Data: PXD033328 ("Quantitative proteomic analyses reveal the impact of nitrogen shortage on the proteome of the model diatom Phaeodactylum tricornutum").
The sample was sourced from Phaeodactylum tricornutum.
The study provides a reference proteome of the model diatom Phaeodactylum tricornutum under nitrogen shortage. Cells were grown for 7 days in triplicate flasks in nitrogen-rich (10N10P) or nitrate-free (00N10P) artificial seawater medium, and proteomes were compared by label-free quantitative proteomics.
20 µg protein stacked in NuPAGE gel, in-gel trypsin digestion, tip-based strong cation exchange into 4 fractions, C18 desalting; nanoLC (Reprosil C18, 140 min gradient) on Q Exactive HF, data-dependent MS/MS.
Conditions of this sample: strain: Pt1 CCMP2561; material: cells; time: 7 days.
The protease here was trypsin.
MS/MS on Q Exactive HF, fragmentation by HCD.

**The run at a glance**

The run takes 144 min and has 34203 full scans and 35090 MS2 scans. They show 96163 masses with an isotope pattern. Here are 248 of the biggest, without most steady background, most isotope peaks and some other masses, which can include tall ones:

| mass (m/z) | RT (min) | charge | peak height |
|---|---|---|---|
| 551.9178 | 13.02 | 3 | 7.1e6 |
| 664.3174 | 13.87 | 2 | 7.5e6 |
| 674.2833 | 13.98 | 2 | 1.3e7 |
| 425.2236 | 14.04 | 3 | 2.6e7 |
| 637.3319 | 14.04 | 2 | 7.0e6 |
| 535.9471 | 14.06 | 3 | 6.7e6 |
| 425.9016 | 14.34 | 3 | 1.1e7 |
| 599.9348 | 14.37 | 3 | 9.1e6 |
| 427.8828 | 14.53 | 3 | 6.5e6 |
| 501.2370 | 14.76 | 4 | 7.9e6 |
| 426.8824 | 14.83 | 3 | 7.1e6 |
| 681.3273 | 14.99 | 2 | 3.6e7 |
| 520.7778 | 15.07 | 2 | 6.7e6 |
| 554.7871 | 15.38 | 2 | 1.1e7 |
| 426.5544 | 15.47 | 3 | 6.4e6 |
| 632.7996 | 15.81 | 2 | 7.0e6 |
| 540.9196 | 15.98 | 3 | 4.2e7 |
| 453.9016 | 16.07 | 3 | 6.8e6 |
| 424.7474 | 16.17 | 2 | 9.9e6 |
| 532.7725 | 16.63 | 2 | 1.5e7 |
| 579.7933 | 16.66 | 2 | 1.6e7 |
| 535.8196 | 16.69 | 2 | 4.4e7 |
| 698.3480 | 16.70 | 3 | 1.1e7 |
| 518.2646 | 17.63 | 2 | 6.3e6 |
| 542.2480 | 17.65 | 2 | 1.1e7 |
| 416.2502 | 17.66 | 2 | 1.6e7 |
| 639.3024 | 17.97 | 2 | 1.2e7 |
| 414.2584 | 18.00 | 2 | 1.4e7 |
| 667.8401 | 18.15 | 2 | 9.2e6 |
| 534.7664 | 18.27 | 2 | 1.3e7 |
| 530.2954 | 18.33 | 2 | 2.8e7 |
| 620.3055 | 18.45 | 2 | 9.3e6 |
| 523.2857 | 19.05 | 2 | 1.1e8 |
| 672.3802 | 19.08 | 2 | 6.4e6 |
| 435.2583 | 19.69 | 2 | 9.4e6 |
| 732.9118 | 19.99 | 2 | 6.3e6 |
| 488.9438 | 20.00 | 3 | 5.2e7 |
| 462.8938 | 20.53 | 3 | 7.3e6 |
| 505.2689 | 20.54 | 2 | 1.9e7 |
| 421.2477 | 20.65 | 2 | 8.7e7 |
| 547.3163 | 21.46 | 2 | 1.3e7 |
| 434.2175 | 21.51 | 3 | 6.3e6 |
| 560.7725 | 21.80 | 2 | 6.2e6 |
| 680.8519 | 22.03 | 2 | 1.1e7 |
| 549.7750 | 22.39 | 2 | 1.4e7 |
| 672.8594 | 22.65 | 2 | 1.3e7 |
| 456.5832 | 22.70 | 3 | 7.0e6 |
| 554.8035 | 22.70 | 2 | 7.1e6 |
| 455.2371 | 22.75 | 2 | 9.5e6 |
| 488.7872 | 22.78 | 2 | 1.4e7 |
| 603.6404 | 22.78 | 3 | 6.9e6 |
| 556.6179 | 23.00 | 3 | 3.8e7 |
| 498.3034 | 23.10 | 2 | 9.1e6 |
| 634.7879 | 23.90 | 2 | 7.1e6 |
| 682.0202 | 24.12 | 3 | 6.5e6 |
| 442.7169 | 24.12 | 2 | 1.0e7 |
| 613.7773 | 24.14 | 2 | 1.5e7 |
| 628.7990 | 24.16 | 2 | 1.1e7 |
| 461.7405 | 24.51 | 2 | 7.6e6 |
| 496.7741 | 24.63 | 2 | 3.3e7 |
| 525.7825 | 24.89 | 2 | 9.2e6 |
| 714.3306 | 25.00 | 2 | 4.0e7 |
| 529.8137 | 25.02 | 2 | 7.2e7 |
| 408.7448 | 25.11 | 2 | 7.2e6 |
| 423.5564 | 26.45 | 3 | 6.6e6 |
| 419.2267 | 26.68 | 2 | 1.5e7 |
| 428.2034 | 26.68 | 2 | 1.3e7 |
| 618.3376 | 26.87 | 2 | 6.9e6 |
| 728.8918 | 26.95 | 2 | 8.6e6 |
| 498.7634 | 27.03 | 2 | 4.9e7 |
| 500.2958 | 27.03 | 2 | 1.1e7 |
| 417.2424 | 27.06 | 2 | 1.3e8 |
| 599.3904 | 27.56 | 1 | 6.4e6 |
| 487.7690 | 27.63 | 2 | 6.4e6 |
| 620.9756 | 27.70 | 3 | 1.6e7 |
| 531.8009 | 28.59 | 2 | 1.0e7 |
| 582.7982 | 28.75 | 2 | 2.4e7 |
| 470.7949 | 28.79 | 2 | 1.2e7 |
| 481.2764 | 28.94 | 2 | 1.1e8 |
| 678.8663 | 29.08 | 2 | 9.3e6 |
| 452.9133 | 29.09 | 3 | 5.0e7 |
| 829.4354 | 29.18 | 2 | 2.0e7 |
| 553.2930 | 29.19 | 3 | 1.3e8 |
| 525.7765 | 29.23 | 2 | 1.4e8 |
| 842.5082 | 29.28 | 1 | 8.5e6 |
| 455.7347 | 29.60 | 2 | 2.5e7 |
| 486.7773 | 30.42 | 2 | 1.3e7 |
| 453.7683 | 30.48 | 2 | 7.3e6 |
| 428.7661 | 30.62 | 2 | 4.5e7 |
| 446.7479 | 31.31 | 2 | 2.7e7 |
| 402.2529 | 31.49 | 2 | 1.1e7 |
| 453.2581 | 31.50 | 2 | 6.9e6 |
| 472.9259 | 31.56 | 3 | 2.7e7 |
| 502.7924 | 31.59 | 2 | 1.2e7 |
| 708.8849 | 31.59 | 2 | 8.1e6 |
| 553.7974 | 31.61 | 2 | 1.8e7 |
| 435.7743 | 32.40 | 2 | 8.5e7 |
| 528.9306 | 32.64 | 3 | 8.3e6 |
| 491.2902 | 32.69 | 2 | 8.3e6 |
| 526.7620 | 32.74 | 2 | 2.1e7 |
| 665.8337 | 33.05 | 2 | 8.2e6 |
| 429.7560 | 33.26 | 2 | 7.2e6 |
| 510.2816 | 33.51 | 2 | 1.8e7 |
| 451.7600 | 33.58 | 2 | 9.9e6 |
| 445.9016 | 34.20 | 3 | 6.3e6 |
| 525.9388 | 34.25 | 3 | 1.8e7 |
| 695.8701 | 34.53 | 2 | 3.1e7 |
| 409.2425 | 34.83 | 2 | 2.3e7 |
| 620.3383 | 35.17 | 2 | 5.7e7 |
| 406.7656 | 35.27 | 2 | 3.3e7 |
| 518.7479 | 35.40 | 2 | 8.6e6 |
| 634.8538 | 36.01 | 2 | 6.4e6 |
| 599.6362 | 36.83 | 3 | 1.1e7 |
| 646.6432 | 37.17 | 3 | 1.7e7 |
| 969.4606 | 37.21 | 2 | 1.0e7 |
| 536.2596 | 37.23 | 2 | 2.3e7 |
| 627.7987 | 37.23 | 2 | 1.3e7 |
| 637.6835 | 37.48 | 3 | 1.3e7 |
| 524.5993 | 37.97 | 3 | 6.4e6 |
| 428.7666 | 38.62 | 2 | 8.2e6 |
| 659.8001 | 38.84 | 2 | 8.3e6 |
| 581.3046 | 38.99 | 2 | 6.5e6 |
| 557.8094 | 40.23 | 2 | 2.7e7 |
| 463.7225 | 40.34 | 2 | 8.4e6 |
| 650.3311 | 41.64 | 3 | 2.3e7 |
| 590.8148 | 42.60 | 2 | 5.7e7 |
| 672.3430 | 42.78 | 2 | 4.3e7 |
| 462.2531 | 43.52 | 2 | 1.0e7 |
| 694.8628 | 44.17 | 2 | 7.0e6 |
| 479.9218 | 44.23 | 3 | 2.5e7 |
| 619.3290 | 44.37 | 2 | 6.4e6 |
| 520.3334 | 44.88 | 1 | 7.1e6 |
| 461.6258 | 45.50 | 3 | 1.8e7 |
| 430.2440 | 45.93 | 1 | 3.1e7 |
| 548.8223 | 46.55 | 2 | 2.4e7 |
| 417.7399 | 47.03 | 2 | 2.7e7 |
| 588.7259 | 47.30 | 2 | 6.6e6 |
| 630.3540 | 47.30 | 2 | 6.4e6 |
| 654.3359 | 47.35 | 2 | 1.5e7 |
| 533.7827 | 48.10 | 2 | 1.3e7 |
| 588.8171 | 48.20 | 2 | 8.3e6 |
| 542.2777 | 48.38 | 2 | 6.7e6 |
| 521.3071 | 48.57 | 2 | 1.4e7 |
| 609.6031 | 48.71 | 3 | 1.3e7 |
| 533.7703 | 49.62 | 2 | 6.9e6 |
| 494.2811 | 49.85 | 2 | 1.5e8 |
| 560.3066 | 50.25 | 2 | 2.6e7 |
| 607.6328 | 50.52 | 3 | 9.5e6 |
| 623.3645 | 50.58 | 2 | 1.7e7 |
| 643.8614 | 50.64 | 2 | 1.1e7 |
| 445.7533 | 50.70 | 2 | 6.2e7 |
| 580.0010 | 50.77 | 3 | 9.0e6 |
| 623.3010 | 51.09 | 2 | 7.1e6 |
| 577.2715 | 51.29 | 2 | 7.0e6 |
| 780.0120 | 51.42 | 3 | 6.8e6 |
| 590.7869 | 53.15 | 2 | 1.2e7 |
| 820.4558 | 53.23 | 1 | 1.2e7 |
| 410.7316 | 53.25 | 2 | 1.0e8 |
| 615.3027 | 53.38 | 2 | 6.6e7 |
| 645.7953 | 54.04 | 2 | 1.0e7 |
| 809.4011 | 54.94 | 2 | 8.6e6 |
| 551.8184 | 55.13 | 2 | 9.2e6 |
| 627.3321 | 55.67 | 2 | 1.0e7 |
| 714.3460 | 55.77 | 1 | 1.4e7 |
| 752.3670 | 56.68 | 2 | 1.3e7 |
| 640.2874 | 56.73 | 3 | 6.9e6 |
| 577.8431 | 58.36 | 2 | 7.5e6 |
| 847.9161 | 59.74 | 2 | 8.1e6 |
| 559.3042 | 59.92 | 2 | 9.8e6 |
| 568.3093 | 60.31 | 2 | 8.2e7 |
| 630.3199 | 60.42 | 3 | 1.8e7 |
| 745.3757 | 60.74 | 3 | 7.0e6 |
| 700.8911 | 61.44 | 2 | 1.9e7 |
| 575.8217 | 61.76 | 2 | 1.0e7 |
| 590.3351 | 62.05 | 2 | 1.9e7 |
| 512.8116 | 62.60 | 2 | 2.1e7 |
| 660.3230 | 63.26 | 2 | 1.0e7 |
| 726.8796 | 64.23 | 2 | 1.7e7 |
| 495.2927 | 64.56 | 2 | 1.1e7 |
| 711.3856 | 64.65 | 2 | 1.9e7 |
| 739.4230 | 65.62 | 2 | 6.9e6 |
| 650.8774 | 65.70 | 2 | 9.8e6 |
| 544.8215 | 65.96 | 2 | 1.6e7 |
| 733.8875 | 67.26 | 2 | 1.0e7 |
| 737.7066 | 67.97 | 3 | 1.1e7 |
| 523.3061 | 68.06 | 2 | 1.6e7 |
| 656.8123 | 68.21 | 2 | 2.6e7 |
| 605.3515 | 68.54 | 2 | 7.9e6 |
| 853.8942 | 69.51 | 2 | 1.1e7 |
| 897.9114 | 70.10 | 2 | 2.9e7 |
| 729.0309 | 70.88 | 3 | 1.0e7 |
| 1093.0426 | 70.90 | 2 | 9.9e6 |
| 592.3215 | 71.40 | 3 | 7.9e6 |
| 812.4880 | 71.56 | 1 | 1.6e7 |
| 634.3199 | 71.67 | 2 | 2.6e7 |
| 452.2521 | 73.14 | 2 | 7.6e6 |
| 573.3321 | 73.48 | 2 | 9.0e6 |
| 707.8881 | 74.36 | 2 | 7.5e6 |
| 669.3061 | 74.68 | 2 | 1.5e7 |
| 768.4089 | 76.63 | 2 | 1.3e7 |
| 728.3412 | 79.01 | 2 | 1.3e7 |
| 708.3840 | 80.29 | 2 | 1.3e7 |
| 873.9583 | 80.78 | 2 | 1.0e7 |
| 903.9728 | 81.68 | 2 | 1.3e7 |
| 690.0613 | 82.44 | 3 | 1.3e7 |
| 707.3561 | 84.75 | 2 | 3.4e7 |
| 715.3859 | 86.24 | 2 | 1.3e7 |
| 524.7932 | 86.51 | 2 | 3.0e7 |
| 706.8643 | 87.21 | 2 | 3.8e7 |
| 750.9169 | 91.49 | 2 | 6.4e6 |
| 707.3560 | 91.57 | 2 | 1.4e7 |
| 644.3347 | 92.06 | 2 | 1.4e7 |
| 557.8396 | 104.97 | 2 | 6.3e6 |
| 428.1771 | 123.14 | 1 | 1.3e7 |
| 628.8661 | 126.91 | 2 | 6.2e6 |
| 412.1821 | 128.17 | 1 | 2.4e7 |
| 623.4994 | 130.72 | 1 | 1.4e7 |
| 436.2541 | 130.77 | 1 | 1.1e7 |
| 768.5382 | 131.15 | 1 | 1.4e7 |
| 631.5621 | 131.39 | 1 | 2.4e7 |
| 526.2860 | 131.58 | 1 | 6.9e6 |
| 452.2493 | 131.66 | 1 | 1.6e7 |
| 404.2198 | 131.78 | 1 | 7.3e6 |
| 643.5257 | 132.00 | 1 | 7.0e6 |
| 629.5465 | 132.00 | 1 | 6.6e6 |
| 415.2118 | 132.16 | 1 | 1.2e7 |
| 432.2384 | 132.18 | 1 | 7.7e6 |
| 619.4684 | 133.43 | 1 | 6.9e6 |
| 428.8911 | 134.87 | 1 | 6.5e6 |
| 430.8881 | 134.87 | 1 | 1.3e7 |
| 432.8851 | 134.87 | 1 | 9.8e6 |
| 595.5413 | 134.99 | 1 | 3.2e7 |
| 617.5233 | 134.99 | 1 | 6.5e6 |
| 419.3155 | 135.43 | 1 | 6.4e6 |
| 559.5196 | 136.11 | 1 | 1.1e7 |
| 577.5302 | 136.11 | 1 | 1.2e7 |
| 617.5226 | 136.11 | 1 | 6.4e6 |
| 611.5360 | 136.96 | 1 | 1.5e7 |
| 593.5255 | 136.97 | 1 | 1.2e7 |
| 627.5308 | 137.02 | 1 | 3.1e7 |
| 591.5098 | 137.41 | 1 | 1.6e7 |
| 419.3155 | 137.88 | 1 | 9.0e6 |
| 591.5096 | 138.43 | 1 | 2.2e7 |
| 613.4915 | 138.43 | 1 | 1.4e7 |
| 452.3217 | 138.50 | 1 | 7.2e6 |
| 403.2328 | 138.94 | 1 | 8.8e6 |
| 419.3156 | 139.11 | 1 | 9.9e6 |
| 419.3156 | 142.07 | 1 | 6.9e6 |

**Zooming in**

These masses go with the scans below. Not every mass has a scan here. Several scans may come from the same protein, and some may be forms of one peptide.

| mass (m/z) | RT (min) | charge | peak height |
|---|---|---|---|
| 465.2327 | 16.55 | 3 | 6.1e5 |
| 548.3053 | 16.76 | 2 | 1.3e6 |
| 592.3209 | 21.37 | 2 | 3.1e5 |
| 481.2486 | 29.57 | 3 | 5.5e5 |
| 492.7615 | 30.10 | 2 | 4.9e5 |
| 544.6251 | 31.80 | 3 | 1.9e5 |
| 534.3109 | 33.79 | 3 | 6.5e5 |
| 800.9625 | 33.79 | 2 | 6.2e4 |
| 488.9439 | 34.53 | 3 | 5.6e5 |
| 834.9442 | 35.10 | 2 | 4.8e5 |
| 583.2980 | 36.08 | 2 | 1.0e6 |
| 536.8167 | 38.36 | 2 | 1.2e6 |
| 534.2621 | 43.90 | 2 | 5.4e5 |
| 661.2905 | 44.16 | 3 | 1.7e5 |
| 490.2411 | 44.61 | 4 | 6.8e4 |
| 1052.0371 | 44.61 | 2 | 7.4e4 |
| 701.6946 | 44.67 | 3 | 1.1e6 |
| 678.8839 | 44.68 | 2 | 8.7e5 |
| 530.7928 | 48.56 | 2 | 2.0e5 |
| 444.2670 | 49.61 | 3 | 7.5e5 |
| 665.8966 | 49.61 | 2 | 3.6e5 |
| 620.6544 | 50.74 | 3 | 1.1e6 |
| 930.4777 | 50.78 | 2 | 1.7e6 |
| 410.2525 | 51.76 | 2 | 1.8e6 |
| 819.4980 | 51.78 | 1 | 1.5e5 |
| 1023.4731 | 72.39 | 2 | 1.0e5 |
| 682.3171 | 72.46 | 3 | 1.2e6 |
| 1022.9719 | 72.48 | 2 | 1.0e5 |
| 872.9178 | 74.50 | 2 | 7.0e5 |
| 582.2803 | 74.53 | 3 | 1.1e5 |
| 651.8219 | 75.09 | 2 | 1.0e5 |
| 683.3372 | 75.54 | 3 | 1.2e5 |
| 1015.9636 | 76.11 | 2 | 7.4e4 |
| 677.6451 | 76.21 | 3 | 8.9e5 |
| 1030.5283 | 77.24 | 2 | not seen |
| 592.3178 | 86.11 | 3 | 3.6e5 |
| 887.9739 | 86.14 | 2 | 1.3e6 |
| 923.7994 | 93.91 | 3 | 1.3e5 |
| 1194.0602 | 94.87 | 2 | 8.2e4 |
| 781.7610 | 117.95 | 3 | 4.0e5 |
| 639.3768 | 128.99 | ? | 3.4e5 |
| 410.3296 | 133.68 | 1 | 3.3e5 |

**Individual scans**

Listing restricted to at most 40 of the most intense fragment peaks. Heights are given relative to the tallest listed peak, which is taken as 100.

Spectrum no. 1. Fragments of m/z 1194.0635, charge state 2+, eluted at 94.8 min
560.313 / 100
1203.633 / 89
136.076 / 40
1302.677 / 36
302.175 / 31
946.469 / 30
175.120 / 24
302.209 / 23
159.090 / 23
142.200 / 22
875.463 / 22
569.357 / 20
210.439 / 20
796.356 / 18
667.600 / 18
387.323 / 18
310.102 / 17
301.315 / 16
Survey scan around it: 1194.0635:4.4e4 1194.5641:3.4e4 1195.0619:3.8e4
Ions assigned: 136.08 = Y immonium; 159.09 = W immonium; 175.12 = y1; 560.31 = y5; 875.46 = y8; 1203.63 = y12; 1302.68 = y13
Top hit: EESYWFNEVGTVATVDQSGIR (confidence 90%)
Protein: Photosystem I reaction center subunit IV (psaE, A0T0F3)

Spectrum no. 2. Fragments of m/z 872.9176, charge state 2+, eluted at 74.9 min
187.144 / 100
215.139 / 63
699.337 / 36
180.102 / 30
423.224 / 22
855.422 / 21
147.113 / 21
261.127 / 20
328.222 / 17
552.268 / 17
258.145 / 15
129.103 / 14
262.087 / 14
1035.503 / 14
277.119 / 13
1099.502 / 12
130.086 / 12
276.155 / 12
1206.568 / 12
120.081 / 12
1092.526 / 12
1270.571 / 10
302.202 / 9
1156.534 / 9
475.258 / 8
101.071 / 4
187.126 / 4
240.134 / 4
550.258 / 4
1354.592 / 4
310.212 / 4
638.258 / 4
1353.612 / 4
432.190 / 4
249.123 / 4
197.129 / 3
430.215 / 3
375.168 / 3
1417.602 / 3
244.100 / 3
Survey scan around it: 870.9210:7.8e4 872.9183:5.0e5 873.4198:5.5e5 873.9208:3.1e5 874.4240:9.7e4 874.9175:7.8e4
Ions assigned: 120.08 = F immonium; 129.10 = y1-H2O; 130.09 = y1-NH3; 147.11 = y1; 187.14 = a2; 197.13 = b2-H2O; 215.14 = b2; 249.12 = FE-CO internal; 258.15 = y2-H2O; 261.13 = IM(ox) internal; 262.09 = M(ox)N internal; 276.16 = y2; 277.12 = FE internal; 310.21 = b3-H2O; 328.22 = b3; 375.17 = IM(ox)N internal; 423.22 = y3; 432.19 = IM(ox)NG internal; 475.26 = b4; 550.26 = y9++; 552.27 = y4; 699.34 = y5; 855.42 = y7; 1099.50 = y9; 1156.53 = y10; 1270.57 = y11; 1353.61 = y12-CH4SO; 1417.60 = y12
Top hit: TIIM(ox)NGPM(ox)GVFEFEK (confidence 99%)
Protein: Phosphoglycerate kinase (PGK1, Q9M7P7)

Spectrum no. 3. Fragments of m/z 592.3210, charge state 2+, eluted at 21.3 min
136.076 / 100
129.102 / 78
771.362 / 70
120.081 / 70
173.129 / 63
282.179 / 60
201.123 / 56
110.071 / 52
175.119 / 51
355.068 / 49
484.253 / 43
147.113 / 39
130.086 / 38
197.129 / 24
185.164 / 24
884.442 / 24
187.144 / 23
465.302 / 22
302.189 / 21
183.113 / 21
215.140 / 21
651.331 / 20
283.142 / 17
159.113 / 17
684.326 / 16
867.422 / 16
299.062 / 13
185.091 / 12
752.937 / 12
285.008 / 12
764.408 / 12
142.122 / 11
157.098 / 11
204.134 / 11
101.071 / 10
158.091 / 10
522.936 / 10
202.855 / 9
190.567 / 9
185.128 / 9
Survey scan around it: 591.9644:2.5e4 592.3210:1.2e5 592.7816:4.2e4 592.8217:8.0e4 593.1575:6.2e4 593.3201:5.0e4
Ions assigned: 110.07 = H immonium; 129.10 = y1-H2O; 130.09 = y1-NH3; 147.11 = y1; 173.13 = a2; 183.11 = b2-H2O; 201.12 = b2; 282.18 = b3-H2O; 484.25 = y4; 684.33 = y6; 771.36 = y7; 867.42 = y8-NH3; 884.44 = y8
Top hit: LSVLSAEHAEK (confidence 99%)
Protein: PX domain-containing protein (PHATRDRAFT_3137, B7FY79)

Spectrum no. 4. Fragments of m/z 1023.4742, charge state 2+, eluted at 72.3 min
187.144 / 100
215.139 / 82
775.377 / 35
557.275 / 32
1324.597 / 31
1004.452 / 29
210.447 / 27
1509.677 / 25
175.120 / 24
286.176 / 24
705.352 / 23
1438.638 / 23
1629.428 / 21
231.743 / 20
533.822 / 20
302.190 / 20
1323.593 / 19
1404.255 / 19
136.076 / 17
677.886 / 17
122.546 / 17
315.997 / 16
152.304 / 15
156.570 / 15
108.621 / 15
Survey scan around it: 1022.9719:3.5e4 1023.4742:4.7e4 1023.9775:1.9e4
Ions assigned: 136.08 = Y immonium; 175.12 = y1; 187.14 = a2; 215.14 = b2; 286.18 = b3; 557.28 = y5; 775.38 = y7; 1004.45 = y9; 1323.59 = y12; 1324.60 = y12 isotope; 1438.64 = y13; 1509.68 = y14
Top hit: TLASYADGYVNDAFGTSHR isolated at M+1 (confidence 99%)
Protein: Phosphoglycerate kinase (PTTT1_LOCUS21198, A0A8J9S5R0)

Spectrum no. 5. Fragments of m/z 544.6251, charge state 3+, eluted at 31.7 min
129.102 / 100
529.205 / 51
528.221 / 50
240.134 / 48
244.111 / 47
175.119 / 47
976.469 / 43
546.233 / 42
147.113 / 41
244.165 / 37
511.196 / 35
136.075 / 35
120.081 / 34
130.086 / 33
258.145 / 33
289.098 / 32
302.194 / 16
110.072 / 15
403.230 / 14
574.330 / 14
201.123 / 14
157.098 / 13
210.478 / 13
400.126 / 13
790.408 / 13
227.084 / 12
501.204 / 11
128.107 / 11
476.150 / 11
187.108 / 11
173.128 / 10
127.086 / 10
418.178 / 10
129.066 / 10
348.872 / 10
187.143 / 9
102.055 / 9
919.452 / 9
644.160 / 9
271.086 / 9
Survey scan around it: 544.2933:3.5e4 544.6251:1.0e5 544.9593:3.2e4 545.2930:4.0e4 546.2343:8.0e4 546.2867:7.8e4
Ions assigned: 102.06 = E immonium; 129.10 = a2; 157.10 = b2; 175.12 = y1; 240.13 = b3-H2O; 258.15 = b3; 574.33 = y5; 790.41 = y7; 919.45 = y8; 976.47 = y9
Top hit: VGTLSVVGESEAEAKR (confidence 90%)
Protein: Aspartate aminotransferase (PTTT1_LOCUS37466, A0A8J9X9Q8)

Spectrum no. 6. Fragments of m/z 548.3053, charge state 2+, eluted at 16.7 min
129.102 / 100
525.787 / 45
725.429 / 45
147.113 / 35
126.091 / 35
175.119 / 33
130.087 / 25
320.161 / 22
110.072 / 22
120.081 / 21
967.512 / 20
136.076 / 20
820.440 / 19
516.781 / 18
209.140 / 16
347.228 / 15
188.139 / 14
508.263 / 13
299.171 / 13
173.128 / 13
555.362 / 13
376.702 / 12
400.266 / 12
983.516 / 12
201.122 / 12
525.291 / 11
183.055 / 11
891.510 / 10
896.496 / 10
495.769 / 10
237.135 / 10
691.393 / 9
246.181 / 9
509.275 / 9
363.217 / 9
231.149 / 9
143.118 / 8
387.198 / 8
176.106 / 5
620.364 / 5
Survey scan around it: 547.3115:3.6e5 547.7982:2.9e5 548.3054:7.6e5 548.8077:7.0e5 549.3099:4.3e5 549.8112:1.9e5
Ions assigned: 120.08 = F immonium; 129.10 = y1-H2O; 130.09 = y1-NH3; 147.11 = y1; 246.18 = y2; 347.23 = y3; 387.20 = b3-H2O; 620.36 = y6; 691.39 = y7; 820.44 = y8; 967.51 = y9
Top hit: KFEASSVTVK (confidence 99%)
Protein: Phytase-like domain-containing protein (PHATRDRAFT_42786, B7FPJ1)

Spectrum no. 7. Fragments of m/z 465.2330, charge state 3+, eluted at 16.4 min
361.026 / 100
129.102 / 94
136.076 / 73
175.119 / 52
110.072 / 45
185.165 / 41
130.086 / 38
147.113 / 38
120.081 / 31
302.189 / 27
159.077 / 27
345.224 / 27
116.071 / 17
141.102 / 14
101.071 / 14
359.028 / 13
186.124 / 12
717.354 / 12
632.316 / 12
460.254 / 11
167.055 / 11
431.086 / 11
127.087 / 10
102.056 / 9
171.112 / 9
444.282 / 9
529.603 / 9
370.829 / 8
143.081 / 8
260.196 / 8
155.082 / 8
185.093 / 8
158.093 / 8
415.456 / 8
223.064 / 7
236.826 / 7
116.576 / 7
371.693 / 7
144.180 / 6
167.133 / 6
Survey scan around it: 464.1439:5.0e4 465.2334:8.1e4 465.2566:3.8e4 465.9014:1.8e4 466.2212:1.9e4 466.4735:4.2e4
Ions assigned: nothing assigned
Top hit: unidentified

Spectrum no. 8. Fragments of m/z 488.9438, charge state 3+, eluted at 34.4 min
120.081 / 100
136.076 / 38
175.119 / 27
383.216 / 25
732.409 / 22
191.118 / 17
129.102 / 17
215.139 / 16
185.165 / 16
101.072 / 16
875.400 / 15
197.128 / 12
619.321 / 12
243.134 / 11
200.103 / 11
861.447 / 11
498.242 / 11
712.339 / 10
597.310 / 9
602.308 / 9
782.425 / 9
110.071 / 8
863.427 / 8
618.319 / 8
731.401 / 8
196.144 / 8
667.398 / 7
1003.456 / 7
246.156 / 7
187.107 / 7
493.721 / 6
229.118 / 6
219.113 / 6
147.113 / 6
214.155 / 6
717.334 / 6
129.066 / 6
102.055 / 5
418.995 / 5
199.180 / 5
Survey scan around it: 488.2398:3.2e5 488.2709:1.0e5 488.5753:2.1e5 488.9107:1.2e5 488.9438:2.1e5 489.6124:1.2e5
Ions assigned: 101.07 = Q immonium; 102.06 = E immonium; 110.07 = H immonium; 175.12 = y1; 185.17 = a2; 618.32 = y10-NH3++; 667.40 = y5; 782.43 = y6
Top hit: VLLDEIDKQHVR (confidence 90%)
Protein: Uncharacterized protein (PTTT1_LOCUS7837, A0A8J9TF80)

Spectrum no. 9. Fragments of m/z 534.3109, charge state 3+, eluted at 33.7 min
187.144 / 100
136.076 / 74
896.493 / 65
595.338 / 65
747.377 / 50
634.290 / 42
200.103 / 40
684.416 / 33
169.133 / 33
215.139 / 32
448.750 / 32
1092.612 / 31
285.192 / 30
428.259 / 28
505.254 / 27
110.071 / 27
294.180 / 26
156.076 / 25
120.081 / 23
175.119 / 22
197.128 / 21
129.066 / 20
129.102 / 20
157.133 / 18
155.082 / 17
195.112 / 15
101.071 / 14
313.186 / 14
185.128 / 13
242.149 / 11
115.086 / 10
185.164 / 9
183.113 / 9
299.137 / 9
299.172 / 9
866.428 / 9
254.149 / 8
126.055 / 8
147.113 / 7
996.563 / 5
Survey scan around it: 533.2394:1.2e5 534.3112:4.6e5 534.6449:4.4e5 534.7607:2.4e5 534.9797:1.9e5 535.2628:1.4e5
Ions assigned: 101.07 = a2; 129.07 = b2; 175.12 = y1; 200.10 = b3; 242.15 = GAI internal; 254.15 = PVG internal; 285.19 = a4; 294.18 = VPP internal; 313.19 = b4; 428.26 = y4; 448.75 = y8++; 595.34 = y11++; 684.42 = y6; 896.49 = y8; 1092.61 = y10
Top hit: AGAIVPPVPDKQPVGR (confidence 99%)
Protein: PX domain-containing protein (PHATRDRAFT_3137, B7FY79)

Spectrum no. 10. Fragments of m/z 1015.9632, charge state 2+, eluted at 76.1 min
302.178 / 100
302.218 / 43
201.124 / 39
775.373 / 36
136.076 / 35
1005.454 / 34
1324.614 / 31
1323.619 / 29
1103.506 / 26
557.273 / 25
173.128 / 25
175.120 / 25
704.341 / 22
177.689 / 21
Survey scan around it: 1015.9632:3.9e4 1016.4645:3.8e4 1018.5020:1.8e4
Ions assigned: 136.08 = Y immonium; 173.13 = a2; 175.12 = y1; 201.12 = b2; 557.27 = y5; 704.34 = y6; 775.37 = y7; 1103.51 = y10; 1323.62 = y12; 1324.61 = y12 isotope
Top hit: SLASYADGYVNDAFGTSHR (confidence 90%)
Protein: a variant or close relative of Phosphoglycerate kinase (PTTT1_LOCUS21198, A0A8J9S5R0)

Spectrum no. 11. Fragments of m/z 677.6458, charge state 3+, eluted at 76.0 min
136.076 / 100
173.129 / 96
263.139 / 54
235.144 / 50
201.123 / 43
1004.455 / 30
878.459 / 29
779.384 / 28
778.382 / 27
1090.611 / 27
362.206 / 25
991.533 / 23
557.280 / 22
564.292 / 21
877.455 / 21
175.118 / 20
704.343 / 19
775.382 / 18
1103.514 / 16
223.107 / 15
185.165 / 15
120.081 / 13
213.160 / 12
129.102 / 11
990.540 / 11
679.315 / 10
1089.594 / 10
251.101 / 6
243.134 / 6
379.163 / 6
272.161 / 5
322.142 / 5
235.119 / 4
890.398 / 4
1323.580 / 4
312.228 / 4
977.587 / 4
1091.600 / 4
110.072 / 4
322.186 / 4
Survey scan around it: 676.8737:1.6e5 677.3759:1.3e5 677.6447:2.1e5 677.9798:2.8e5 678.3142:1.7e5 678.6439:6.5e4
The same neutral mass as scan 10, at another charge and at about the same time. Recurring here: that scan's b2, y1, y5, y6, y7 and y10.
Ions assigned: 110.07 = H immonium; 120.08 = F immonium; 136.08 = Y immonium; 173.13 = a2; 175.12 = y1; 201.12 = b2; 223.11 = SY-CO internal; 251.10 = SY internal; 272.16 = b3; 322.14 = ASY internal; 557.28 = y5; 704.34 = y6; 775.38 = y7; 890.40 = y8; 1004.46 = y9; 1103.51 = y10
Top hit: SLASYADGYVNDAFGTSHR (confidence 99%)
Protein: a variant or close relative of Phosphoglycerate kinase (PTTT1_LOCUS21198, A0A8J9S5R0)
Likely co-fragmented peptide: YVVLVVDQFGGR, charge 2, m/z 676.37; its peaks: 263.14 = b2; 362.21 = b3; 564.29 = y5; 679.32 = y6; 778.38 = y7; 877.46 = y8; 990.54 = y9

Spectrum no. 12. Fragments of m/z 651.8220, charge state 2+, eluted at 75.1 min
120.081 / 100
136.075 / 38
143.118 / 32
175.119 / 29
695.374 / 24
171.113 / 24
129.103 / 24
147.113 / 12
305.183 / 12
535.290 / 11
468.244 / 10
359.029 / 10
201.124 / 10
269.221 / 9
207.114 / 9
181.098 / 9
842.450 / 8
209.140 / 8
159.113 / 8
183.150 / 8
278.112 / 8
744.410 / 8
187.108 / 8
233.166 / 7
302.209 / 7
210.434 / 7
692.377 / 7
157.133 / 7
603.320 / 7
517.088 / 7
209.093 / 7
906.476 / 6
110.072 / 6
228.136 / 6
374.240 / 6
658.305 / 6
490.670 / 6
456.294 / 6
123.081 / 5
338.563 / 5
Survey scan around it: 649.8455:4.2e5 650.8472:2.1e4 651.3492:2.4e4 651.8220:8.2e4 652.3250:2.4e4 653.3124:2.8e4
Ions assigned: 120.08 = F immonium; 129.10 = y1-H2O; 136.08 = Y immonium; 143.12 = GL-CO internal; 147.11 = y1; 171.11 = GL internal; 209.09 = b2-H2O; 228.14 = GGL internal; 305.18 = y3; 468.24 = y4; 695.37 = y7; 842.45 = y8
Top hit: EPFSFGGLYGTK (confidence 90%)
Protein: methylmalonate-semialdehyde dehydrogenase (CoA acylating) (PTTT1_LOCUS13502, A0A8J9THY1)

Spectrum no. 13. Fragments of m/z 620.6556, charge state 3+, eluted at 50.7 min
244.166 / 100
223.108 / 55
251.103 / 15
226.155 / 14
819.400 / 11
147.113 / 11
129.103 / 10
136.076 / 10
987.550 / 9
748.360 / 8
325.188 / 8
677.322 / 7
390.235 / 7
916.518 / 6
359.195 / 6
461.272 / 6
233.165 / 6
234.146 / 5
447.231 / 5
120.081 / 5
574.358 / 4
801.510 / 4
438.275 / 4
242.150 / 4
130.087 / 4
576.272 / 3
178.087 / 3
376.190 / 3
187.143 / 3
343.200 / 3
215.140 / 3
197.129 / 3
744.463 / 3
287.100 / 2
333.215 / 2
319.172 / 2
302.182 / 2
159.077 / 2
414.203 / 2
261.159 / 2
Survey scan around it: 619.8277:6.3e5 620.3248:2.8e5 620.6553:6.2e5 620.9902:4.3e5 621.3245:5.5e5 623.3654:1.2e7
Ions assigned: 242.15 = b3; 319.17 = y3; 325.19 = b4-H2O; 343.20 = b4; 438.28 = b5-H2O; 447.23 = y4; 576.27 = y5; 677.32 = y6; 748.36 = y7; 819.40 = y8
Top hit: GAITIIGGGDSVAATEQSGR (confidence 90%)
Protein: Phosphoglycerate kinase (PGK1, Q9M7P7)
Likely co-fragmented peptide: SYADGGLLAGVSK, charge 2, m/z 619.33; its peaks: 147.11 = y1; 234.15 = y2; 251.10 = b2; 333.22 = y3; 390.24 = y4; 461.27 = y5; 574.36 = y6; 744.46 = y8; 987.55 = y11

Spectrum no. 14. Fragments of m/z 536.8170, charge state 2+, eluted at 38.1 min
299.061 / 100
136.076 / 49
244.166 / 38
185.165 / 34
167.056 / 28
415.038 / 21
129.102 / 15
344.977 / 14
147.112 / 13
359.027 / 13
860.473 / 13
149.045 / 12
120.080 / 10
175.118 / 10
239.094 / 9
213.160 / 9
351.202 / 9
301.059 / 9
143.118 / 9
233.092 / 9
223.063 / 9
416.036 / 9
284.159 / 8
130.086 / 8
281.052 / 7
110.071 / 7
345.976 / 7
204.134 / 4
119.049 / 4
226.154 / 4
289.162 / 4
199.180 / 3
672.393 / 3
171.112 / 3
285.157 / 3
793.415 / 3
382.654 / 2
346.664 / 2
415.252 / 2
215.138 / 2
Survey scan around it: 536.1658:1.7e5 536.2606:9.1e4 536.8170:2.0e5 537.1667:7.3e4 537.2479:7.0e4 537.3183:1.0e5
Ions assigned: 129.10 = y1-H2O; 130.09 = y1-NH3; 147.11 = y1; 185.17 = a2; 213.16 = b2; 226.15 = y2-H2O; 244.17 = y2; 415.25 = STIL internal; 672.39 = y6; 860.47 = y8
Top hit: IVSTILSDPK (confidence 90%)
Protein: Aspartate aminotransferase (PTTT1_LOCUS37466, A0A8J9X9Q8)

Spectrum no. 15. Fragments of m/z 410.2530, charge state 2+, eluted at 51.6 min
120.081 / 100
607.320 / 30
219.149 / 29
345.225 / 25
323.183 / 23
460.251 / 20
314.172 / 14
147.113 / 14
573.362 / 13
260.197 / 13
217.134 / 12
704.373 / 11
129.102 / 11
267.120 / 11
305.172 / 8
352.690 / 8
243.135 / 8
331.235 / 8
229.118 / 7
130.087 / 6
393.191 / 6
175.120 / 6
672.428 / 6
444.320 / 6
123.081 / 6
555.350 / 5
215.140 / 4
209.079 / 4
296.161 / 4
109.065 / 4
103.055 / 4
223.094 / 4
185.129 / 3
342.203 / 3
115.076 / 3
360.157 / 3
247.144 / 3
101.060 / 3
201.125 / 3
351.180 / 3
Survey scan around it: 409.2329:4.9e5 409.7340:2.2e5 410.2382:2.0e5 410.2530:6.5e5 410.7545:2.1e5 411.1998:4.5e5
Ions assigned: 120.08 = F immonium; 129.10 = y1-H2O; 130.09 = y1-NH3; 147.11 = y1; 185.13 = LA internal; 201.13 = VE-CO internal; 215.14 = EL-CO internal; 219.15 = a2; 229.12 = VE internal; 243.14 = EL internal; 247.14 = b2; 260.20 = y2; 296.16 = ELA-H2O internal; 314.17 = ELA internal; 331.24 = y3; 342.20 = VEL internal; 444.32 = y4; 555.35 = y5-H2O; 573.36 = y5; 672.43 = y6
Top hit: FVELALK (confidence 99%)
Protein: Aspartate aminotransferase (PTTT1_LOCUS37466, A0A8J9X9Q8)

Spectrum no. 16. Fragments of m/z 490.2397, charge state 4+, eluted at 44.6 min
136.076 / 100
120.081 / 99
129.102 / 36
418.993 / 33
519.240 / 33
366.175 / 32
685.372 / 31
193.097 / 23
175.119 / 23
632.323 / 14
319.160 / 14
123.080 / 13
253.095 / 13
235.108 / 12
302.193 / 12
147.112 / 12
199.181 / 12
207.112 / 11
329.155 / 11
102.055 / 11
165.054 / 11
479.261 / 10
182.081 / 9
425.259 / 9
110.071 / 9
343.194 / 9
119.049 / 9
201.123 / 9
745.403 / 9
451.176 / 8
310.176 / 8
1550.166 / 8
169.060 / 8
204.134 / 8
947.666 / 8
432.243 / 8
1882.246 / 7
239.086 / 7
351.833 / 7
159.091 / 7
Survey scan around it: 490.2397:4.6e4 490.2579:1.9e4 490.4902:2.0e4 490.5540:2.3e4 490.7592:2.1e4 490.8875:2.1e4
Ions assigned: 102.06 = E immonium; 110.07 = H immonium; 136.08 = Y immonium; 175.12 = y1; 253.10 = b2; 343.19 = y5++; 366.18 = b3; 425.26 = y3; 479.26 = b4; 685.37 = y5
Top hit: DHLIVYGQEGC(cam)PYLHR isolated at M+1 (confidence 85%)
Protein: Rhodanese domain-containing protein (PHATRDRAFT_17215, B7FRH3)

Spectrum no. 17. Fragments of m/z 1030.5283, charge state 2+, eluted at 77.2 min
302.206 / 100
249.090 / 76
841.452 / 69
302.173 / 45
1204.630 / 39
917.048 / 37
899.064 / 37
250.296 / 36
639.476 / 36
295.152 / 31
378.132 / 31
Ions assigned: 249.09 = b2; 378.13 = b3; 841.45 = y9
Top hit: M(ox)TEIGIPVFNTPGANANAVK (confidence 35%) or M(ox)TELGIPVFNTPGANANAVK (confidence 25%)
These differ only by I and L, which have the same mass.
Protein: phosphoglycerate dehydrogenase (PHATRDRAFT_27166, B7FY73), if the peptide is right

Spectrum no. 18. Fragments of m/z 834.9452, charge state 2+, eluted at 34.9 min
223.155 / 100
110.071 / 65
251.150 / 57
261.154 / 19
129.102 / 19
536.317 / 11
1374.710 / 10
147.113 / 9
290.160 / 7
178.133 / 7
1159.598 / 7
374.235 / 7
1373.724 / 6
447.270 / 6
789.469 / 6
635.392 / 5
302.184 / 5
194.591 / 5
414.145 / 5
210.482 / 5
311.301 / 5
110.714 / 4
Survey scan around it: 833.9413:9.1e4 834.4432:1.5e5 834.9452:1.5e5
Ions assigned: nothing assigned
Top hit: unidentified

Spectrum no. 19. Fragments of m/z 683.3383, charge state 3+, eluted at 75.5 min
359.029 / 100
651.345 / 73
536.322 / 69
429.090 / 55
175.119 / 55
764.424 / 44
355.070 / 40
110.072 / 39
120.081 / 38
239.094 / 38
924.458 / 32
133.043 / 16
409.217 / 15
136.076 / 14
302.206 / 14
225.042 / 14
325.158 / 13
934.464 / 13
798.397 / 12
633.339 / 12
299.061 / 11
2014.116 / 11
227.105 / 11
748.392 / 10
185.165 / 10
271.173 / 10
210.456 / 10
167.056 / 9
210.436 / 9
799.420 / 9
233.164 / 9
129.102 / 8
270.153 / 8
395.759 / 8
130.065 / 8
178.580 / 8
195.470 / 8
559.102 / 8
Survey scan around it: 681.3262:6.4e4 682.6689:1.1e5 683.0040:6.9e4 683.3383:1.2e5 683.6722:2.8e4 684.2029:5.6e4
Ions assigned: 110.07 = H immonium; 120.08 = F immonium; 133.04 = C(cam) immonium; 175.12 = y1; 271.17 = y2-NH3; 409.22 = b4; 536.32 = y4; 633.34 = y5-H2O; 651.35 = y5; 748.39 = b7; 764.42 = y6; 924.46 = y7; 934.46 = b9
Top hit: VATHPELADSTC(cam)LDTFLR isolated at M+2 (confidence 90%)
Protein: PX domain-containing protein (PHATRDRAFT_3137, B7FY79)

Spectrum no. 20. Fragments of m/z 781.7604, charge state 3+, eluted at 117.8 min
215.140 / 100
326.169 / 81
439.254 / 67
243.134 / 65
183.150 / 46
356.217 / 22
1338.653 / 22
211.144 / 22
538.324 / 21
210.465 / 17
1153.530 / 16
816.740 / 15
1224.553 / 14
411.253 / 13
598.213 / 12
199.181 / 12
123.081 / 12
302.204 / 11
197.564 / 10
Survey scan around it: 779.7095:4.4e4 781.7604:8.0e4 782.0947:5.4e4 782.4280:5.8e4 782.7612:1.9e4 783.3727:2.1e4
Ions assigned: 215.14 = a2; 243.13 = b2; 326.17 = PID internal; 356.22 = b3; 439.25 = LPID internal; 538.32 = PIDIV internal; 1153.53 = y10; 1224.55 = y11
Top hit: EILLPIDIVIADKFDAEAETK (confidence 60%)
Protein: Phosphoglycerate kinase (PGK1, Q9M7P7), if the peptide is right

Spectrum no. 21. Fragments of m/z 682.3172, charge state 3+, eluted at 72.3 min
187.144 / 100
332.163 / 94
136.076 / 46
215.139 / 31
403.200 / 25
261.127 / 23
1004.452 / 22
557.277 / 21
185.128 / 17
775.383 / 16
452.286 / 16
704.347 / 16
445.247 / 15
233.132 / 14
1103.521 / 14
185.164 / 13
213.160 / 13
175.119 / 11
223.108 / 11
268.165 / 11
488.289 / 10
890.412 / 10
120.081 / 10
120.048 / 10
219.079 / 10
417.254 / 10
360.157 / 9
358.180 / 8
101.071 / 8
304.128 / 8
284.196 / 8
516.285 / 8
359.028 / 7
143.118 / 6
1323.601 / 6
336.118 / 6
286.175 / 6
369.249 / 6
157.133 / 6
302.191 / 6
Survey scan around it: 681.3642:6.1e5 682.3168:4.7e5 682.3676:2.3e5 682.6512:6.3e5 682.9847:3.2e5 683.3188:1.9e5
Ions assigned: 120.08 = F immonium; 136.08 = Y immonium; 157.13 = LA-CO internal; 175.12 = y1; 185.13 = LA internal; 187.14 = a2; 215.14 = b2; 268.17 = b3-H2O; 286.18 = b3; 336.12 = DGY internal; 557.28 = y5; 704.35 = y6; 775.38 = y7; 890.41 = y8; 1004.45 = y9; 1103.52 = y10; 1323.60 = y12
Top hit: TLASYADGYVNDAFGTSHR (confidence 99%)
Protein: Phosphoglycerate kinase (PTTT1_LOCUS21198, A0A8J9S5R0)

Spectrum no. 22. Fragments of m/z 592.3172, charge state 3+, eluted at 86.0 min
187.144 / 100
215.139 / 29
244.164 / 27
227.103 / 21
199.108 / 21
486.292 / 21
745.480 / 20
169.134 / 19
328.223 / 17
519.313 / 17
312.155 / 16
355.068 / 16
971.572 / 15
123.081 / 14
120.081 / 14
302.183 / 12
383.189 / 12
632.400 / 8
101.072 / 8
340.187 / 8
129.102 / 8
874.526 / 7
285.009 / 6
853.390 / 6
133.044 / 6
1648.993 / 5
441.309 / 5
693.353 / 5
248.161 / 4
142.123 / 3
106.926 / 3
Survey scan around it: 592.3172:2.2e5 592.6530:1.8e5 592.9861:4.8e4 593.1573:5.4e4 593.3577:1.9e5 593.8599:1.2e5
Ions assigned: 101.07 = Q immonium; 120.08 = F immonium; 129.10 = y1-H2O; 133.04 = C(cam) immonium; 187.14 = a2; 215.14 = b2; 244.16 = y2; 312.16 = PVD internal; 328.22 = b3; 441.31 = b4; 693.35 = y6; 853.39 = y7
Top hit: TIILPVDAVC(cam)SQSFPK (confidence 90%)
Protein: Phosphoglycerate kinase (PTTT1_LOCUS21198, A0A8J9S5R0)

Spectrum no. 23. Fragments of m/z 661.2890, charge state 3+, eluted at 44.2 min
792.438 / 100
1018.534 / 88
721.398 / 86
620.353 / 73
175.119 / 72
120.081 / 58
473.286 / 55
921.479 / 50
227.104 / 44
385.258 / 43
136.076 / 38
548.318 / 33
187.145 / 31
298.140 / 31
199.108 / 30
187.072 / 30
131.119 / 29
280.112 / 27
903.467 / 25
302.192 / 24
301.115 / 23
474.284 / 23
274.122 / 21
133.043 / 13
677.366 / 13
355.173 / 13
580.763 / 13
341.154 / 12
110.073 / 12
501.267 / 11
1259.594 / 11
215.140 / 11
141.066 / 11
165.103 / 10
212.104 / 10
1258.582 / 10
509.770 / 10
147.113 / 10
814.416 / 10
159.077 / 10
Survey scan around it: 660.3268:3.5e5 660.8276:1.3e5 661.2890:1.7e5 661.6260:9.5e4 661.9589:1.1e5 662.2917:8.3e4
Ions assigned: 110.07 = H immonium; 120.08 = F immonium; 133.04 = C(cam) immonium; 136.08 = Y immonium; 175.12 = y1; 274.12 = b2; 385.26 = y3; 548.32 = y4; 580.76 = y9++; 677.37 = y5; 814.42 = y6
Top hit: IC(cam)FQTGDGEC(cam)HEYPLR (confidence 90%)
Protein: AP-2 complex subunit alpha (AP1alpha, B7FY75)
Likely co-fragmented peptide: ADNPEATFGGIAR, charge 2, m/z 659.82; its peaks: 187.07 = b2; 301.12 = b3; 473.29 = y5; 620.35 = y6; 721.40 = y7; 792.44 = y8; 921.48 = y9; 1018.53 = y10

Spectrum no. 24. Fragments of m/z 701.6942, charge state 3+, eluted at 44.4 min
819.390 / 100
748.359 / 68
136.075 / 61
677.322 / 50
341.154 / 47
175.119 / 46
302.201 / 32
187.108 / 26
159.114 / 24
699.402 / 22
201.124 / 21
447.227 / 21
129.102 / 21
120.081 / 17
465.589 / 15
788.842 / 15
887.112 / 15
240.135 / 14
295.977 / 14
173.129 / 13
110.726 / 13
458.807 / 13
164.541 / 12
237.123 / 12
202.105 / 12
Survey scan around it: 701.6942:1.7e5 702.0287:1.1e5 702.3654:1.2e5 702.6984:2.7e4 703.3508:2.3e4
Compared with scan 13, the neutral mass is about 243.12 Da heavier. Recurring here: that scan's y4, y6, y7 and y8.
Ions assigned: 159.11 = SV-CO internal; 175.12 = y1; 187.11 = SV internal; 447.23 = y4; 677.32 = y6; 699.40 = b7; 748.36 = y7; 819.39 = y8
Top hit: DKGAITIIGGGDSVAATEQSGR (confidence 90%)
Protein: Phosphoglycerate kinase (PGK1, Q9M7P7)

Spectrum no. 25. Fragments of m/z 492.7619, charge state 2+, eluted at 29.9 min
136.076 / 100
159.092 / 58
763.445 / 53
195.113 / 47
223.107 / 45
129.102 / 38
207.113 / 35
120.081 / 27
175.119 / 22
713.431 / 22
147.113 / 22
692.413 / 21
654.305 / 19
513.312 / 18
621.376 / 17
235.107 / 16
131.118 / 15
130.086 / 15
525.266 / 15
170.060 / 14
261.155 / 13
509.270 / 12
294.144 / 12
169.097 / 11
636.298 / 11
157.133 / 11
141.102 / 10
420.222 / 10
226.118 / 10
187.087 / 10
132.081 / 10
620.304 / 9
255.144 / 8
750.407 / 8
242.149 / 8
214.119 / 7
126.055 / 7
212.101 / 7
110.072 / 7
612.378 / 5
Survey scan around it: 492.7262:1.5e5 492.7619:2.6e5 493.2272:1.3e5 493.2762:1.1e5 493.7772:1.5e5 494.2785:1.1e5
Ions assigned: 120.08 = F immonium; 129.10 = y1-H2O; 130.09 = y1-NH3; 136.08 = Y immonium; 147.11 = y1; 207.11 = a2; 235.11 = b2; 261.16 = y2; 509.27 = y4; 620.30 = y5-NH3; 750.41 = y6
Top hit: YAIQTFNK (confidence 98%)
Protein: phosphoglycerate dehydrogenase (PHATRDRAFT_27166, B7FY73)

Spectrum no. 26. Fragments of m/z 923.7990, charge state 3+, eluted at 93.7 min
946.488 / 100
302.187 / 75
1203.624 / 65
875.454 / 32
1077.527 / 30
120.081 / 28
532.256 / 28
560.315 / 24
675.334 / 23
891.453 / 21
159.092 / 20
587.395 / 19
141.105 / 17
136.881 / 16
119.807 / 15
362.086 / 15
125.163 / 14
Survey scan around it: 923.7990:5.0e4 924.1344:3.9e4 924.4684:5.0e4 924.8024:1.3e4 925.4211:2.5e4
Against scan 1, the neutral mass is about 382.26 Da heavier. Shared peaks include that scan's y5, y8 and y12.
Ions assigned: 120.08 = F immonium; 159.09 = W immonium; 560.32 = y5; 675.33 = y6; 875.45 = y8; 891.45 = b7; 946.49 = y9; 1077.53 = b8; 1203.62 = y12
Top hit: ILREESYWFNEVGTVATVDQSGIR (confidence 90%)
Protein: Photosystem I reaction center subunit IV (psaE, A0T0F3)

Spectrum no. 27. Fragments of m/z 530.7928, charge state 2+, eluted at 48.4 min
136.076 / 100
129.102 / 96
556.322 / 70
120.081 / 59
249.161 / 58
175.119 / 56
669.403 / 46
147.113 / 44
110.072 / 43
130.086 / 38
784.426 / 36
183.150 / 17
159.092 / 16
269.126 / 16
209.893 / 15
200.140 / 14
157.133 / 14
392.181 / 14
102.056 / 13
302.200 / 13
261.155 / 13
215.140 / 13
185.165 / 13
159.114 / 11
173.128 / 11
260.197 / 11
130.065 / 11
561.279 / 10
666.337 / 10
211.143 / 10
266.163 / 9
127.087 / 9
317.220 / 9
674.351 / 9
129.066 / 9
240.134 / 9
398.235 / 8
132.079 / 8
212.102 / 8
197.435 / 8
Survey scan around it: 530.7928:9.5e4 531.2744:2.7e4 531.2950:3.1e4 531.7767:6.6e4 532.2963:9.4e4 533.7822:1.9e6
Ions assigned: 136.08 = Y immonium; 175.12 = y1; 249.16 = a2; 392.18 = b3; 556.32 = y5; 669.40 = y6; 784.43 = y7
Top hit: LYDLPNAVR (confidence 95%)
Protein: Uncharacterized protein (PTTT1_LOCUS40245, A0A8J9SBK4)

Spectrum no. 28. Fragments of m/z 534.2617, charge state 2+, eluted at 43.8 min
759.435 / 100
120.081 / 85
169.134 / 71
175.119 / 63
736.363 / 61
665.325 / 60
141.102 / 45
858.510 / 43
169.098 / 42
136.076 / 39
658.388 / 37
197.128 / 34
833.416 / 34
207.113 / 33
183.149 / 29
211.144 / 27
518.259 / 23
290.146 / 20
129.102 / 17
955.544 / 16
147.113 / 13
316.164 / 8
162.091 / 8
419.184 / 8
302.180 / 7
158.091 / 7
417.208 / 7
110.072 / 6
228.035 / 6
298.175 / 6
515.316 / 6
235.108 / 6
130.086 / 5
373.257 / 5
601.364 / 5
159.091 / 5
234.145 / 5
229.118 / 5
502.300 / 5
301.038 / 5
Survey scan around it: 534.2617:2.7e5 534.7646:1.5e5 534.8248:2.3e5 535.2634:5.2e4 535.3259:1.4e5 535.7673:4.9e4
Ions assigned: 120.08 = F immonium; 141.10 = PA-CO internal; 158.09 = y1-NH3; 169.10 = PA internal; 175.12 = y1; 207.11 = a2; 229.12 = VE internal; 235.11 = b2; 290.15 = y2; 316.16 = PAF internal; 417.21 = y7++; 419.18 = y3; 518.26 = y4; 665.33 = y5; 736.36 = y6; 833.42 = y7
Top hit: FSPAFVEDR (confidence 99%)
Protein: PX domain-containing protein (PHATRDRAFT_3137, B7FY79)

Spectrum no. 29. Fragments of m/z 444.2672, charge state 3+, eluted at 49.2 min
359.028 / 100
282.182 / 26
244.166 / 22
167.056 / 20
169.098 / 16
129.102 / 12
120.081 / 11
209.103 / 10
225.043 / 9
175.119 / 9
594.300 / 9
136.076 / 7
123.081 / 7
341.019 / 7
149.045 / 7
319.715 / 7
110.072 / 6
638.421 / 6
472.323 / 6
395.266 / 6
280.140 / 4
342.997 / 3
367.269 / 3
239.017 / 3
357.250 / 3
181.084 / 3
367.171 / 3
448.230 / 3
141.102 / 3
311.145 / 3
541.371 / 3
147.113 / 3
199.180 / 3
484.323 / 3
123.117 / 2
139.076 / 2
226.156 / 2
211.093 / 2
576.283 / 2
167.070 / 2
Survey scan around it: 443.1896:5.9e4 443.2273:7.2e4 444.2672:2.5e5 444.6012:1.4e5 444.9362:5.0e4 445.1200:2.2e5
Ions assigned: 110.07 = H immonium; 129.10 = y1-H2O; 147.11 = y1; 209.10 = b2; 226.16 = y2-H2O; 244.17 = y2; 280.14 = b3; 282.18 = PAL internal; 319.72 = y6++; 357.25 = y3; 367.17 = b4; 395.27 = PALL internal; 448.23 = b5-H2O; 541.37 = y5; 576.28 = b7-H2O; 594.30 = b7; 638.42 = y6
Top hit: AHASVAGVPALLPK (confidence 99%)
Protein: Phosphoglycerate kinase (PTTT1_LOCUS21198, A0A8J9S5R0)

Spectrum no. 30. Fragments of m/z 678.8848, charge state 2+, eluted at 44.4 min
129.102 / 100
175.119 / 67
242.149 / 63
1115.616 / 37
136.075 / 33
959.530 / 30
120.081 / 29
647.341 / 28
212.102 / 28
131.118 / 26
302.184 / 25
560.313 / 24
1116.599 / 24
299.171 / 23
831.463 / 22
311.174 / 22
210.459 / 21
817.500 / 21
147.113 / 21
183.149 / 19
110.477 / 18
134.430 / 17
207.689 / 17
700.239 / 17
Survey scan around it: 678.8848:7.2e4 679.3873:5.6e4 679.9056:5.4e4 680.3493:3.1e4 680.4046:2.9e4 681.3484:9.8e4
Ions assigned: 175.12 = y1; 242.15 = b2; 299.17 = b3; 560.31 = y6; 647.34 = y7; 831.46 = y9; 959.53 = y10; 1115.62 = y12
Top hit: IQGVQALSGTGGLR (confidence 99%)
Protein: Aspartate aminotransferase (PTTT1_LOCUS37466, A0A8J9X9Q8)

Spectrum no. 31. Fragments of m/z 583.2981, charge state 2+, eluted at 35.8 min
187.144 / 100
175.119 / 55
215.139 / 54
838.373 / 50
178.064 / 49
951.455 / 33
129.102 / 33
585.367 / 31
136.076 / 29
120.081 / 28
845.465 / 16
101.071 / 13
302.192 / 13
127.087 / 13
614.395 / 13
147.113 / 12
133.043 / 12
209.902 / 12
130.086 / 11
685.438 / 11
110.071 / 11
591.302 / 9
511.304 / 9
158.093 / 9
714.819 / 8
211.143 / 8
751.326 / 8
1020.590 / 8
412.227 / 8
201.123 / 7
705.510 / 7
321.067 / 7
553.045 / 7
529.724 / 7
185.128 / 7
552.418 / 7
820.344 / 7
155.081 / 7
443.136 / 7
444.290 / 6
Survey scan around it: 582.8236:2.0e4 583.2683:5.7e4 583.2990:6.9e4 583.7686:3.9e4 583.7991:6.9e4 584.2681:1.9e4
Ions assigned: 133.04 = C(cam) immonium; 158.09 = y1-NH3; 175.12 = y1; 187.14 = a2; 201.12 = IS internal; 215.14 = b2; 591.30 = y5; 751.33 = y6; 838.37 = y7; 951.46 = y8
Top hit: TLISC(cam)STLDR (confidence 99%)
Protein: Large ribosomal subunit protein uL18c (rpl18, A0T0J4)

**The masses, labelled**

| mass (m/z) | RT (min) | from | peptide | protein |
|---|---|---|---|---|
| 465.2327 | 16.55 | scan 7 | no label | - |
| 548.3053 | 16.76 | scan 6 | KFEASSVTVK | Phytase-like domain-containing protein (B7FPJ1) |
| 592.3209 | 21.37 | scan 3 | LSVLSAEHAEK | PX domain-containing protein (B7FY79) |
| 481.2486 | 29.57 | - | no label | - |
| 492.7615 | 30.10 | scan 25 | YAIQTFNK | phosphoglycerate dehydrogenase (B7FY73) |
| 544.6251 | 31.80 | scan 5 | VGTLSVVGESEAEAKR | Aspartate aminotransferase (A0A8J9X9Q8) |
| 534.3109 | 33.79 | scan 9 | AGAIVPPVPDKQPVGR | PX domain-containing protein (B7FY79) |
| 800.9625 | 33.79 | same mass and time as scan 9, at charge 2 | AGAIVPPVPDKQPVGR | PX domain-containing protein (B7FY79) |
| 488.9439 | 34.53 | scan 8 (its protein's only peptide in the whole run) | VLLDEIDKQHVR | Uncharacterized protein (A0A8J9TF80) (rests on one peptide) |
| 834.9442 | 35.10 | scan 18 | no label | - |
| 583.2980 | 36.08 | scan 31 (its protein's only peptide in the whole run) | TLISC(cam)STLDR | rpl18 (rests on one peptide) |
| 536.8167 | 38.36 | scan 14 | IVSTILSDPK | Aspartate aminotransferase (A0A8J9X9Q8) |
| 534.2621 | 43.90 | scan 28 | FSPAFVEDR | PX domain-containing protein (B7FY79) |
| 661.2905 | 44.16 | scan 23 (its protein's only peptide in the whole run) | IC(cam)FQTGDGEC(cam)HEYPLR | AP1alpha (rests on one peptide) |
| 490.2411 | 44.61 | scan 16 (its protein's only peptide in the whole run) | DHLIVYGQEGC(cam)PYLHR isolated at M+1 | Rhodanese domain-containing protein (B7FRH3) (rests on one peptide) |
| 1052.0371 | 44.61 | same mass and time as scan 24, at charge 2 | DKGAITIIGGGDSVAATEQSGR | PGK1 |
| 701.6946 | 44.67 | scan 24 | DKGAITIIGGGDSVAATEQSGR | PGK1 |
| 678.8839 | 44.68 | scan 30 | IQGVQALSGTGGLR | Aspartate aminotransferase (A0A8J9X9Q8) |
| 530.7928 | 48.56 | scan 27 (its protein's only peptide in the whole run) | LYDLPNAVR | Uncharacterized protein (A0A8J9SBK4) (rests on one peptide) |
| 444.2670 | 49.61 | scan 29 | AHASVAGVPALLPK | Phosphoglycerate kinase (A0A8J9S5R0) |
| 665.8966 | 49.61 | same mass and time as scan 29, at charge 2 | AHASVAGVPALLPK | Phosphoglycerate kinase (A0A8J9S5R0) |
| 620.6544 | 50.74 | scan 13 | GAITIIGGGDSVAATEQSGR | PGK1 |
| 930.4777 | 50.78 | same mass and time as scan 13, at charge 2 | GAITIIGGGDSVAATEQSGR | PGK1 |
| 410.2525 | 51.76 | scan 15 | FVELALK | Aspartate aminotransferase (A0A8J9X9Q8) |
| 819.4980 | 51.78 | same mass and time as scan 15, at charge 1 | FVELALK | Aspartate aminotransferase (A0A8J9X9Q8) |
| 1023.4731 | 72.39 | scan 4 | TLASYADGYVNDAFGTSHR isolated at M+1 | Phosphoglycerate kinase (A0A8J9S5R0) |
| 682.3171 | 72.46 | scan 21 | TLASYADGYVNDAFGTSHR | Phosphoglycerate kinase (A0A8J9S5R0) |
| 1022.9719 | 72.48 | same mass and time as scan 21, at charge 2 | TLASYADGYVNDAFGTSHR | Phosphoglycerate kinase (A0A8J9S5R0) |
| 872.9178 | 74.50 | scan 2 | TIIM(ox)NGPM(ox)GVFEFEK | PGK1 |
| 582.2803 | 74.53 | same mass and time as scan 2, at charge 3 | TIIM(ox)NGPM(ox)GVFEFEK | PGK1 |
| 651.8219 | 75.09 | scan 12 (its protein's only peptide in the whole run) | EPFSFGGLYGTK | methylmalonate-semialdehyde dehydrogenase (CoA acylating) (A0A8J9THY1) (rests on one peptide) |
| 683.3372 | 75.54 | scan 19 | VATHPELADSTC(cam)LDTFLR isolated at M+2 | PX domain-containing protein (B7FY79) |
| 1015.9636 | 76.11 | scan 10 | SLASYADGYVNDAFGTSHR | a variant or close relative of Phosphoglycerate kinase (A0A8J9S5R0) |
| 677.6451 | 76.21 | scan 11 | SLASYADGYVNDAFGTSHR | a variant or close relative of Phosphoglycerate kinase (A0A8J9S5R0) |
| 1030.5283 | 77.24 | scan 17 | M(ox)TEIGIPVFNTPGANANAVK (only a guess) | phosphoglycerate dehydrogenase (B7FY73), if the peptide is right |
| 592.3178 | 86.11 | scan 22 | TIILPVDAVC(cam)SQSFPK | Phosphoglycerate kinase (A0A8J9S5R0) |
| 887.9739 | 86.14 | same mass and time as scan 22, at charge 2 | TIILPVDAVC(cam)SQSFPK | Phosphoglycerate kinase (A0A8J9S5R0) |
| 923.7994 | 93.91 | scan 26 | ILREESYWFNEVGTVATVDQSGIR | psaE |
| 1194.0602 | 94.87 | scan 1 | EESYWFNEVGTVATVDQSGIR | psaE |
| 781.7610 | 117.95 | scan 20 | EILLPIDIVIADKFDAEAETK (uncertain) | PGK1, if the peptide is right |
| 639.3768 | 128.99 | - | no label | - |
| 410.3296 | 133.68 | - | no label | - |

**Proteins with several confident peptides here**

- Scans 1 and 26: 2 peptides of Photosystem I reaction center subunit IV (psaE, A0T0F3). These scans cover residues 10-33 of its 69 residues.
- Scans 2, 13 and 24: 3 peptides of Phosphoglycerate kinase (PGK1, Q9M7P7). These scans cover residues 356-370 and 388-409 of its 441 residues. Scan 20 may belong here too.
- Scans 3, 9, 19 and 28: 4 peptides of PX domain-containing protein (PHATRDRAFT_3137, B7FY79). These scans cover residues 64-88, 99-116 and 249-259 of its 392 residues.
- Scans 4, 10, 11, 21, 22 and 29: 4 peptides of Phosphoglycerate kinase (PTTT1_LOCUS21198, A0A8J9S5R0) or of its close relatives.
- Scans 5, 14, 15 and 30: 4 peptides of Aspartate aminotransferase (PTTT1_LOCUS37466, A0A8J9X9Q8). These scans cover residues 6-12, 27-40, 187-202 and 225-234 of its 329 residues.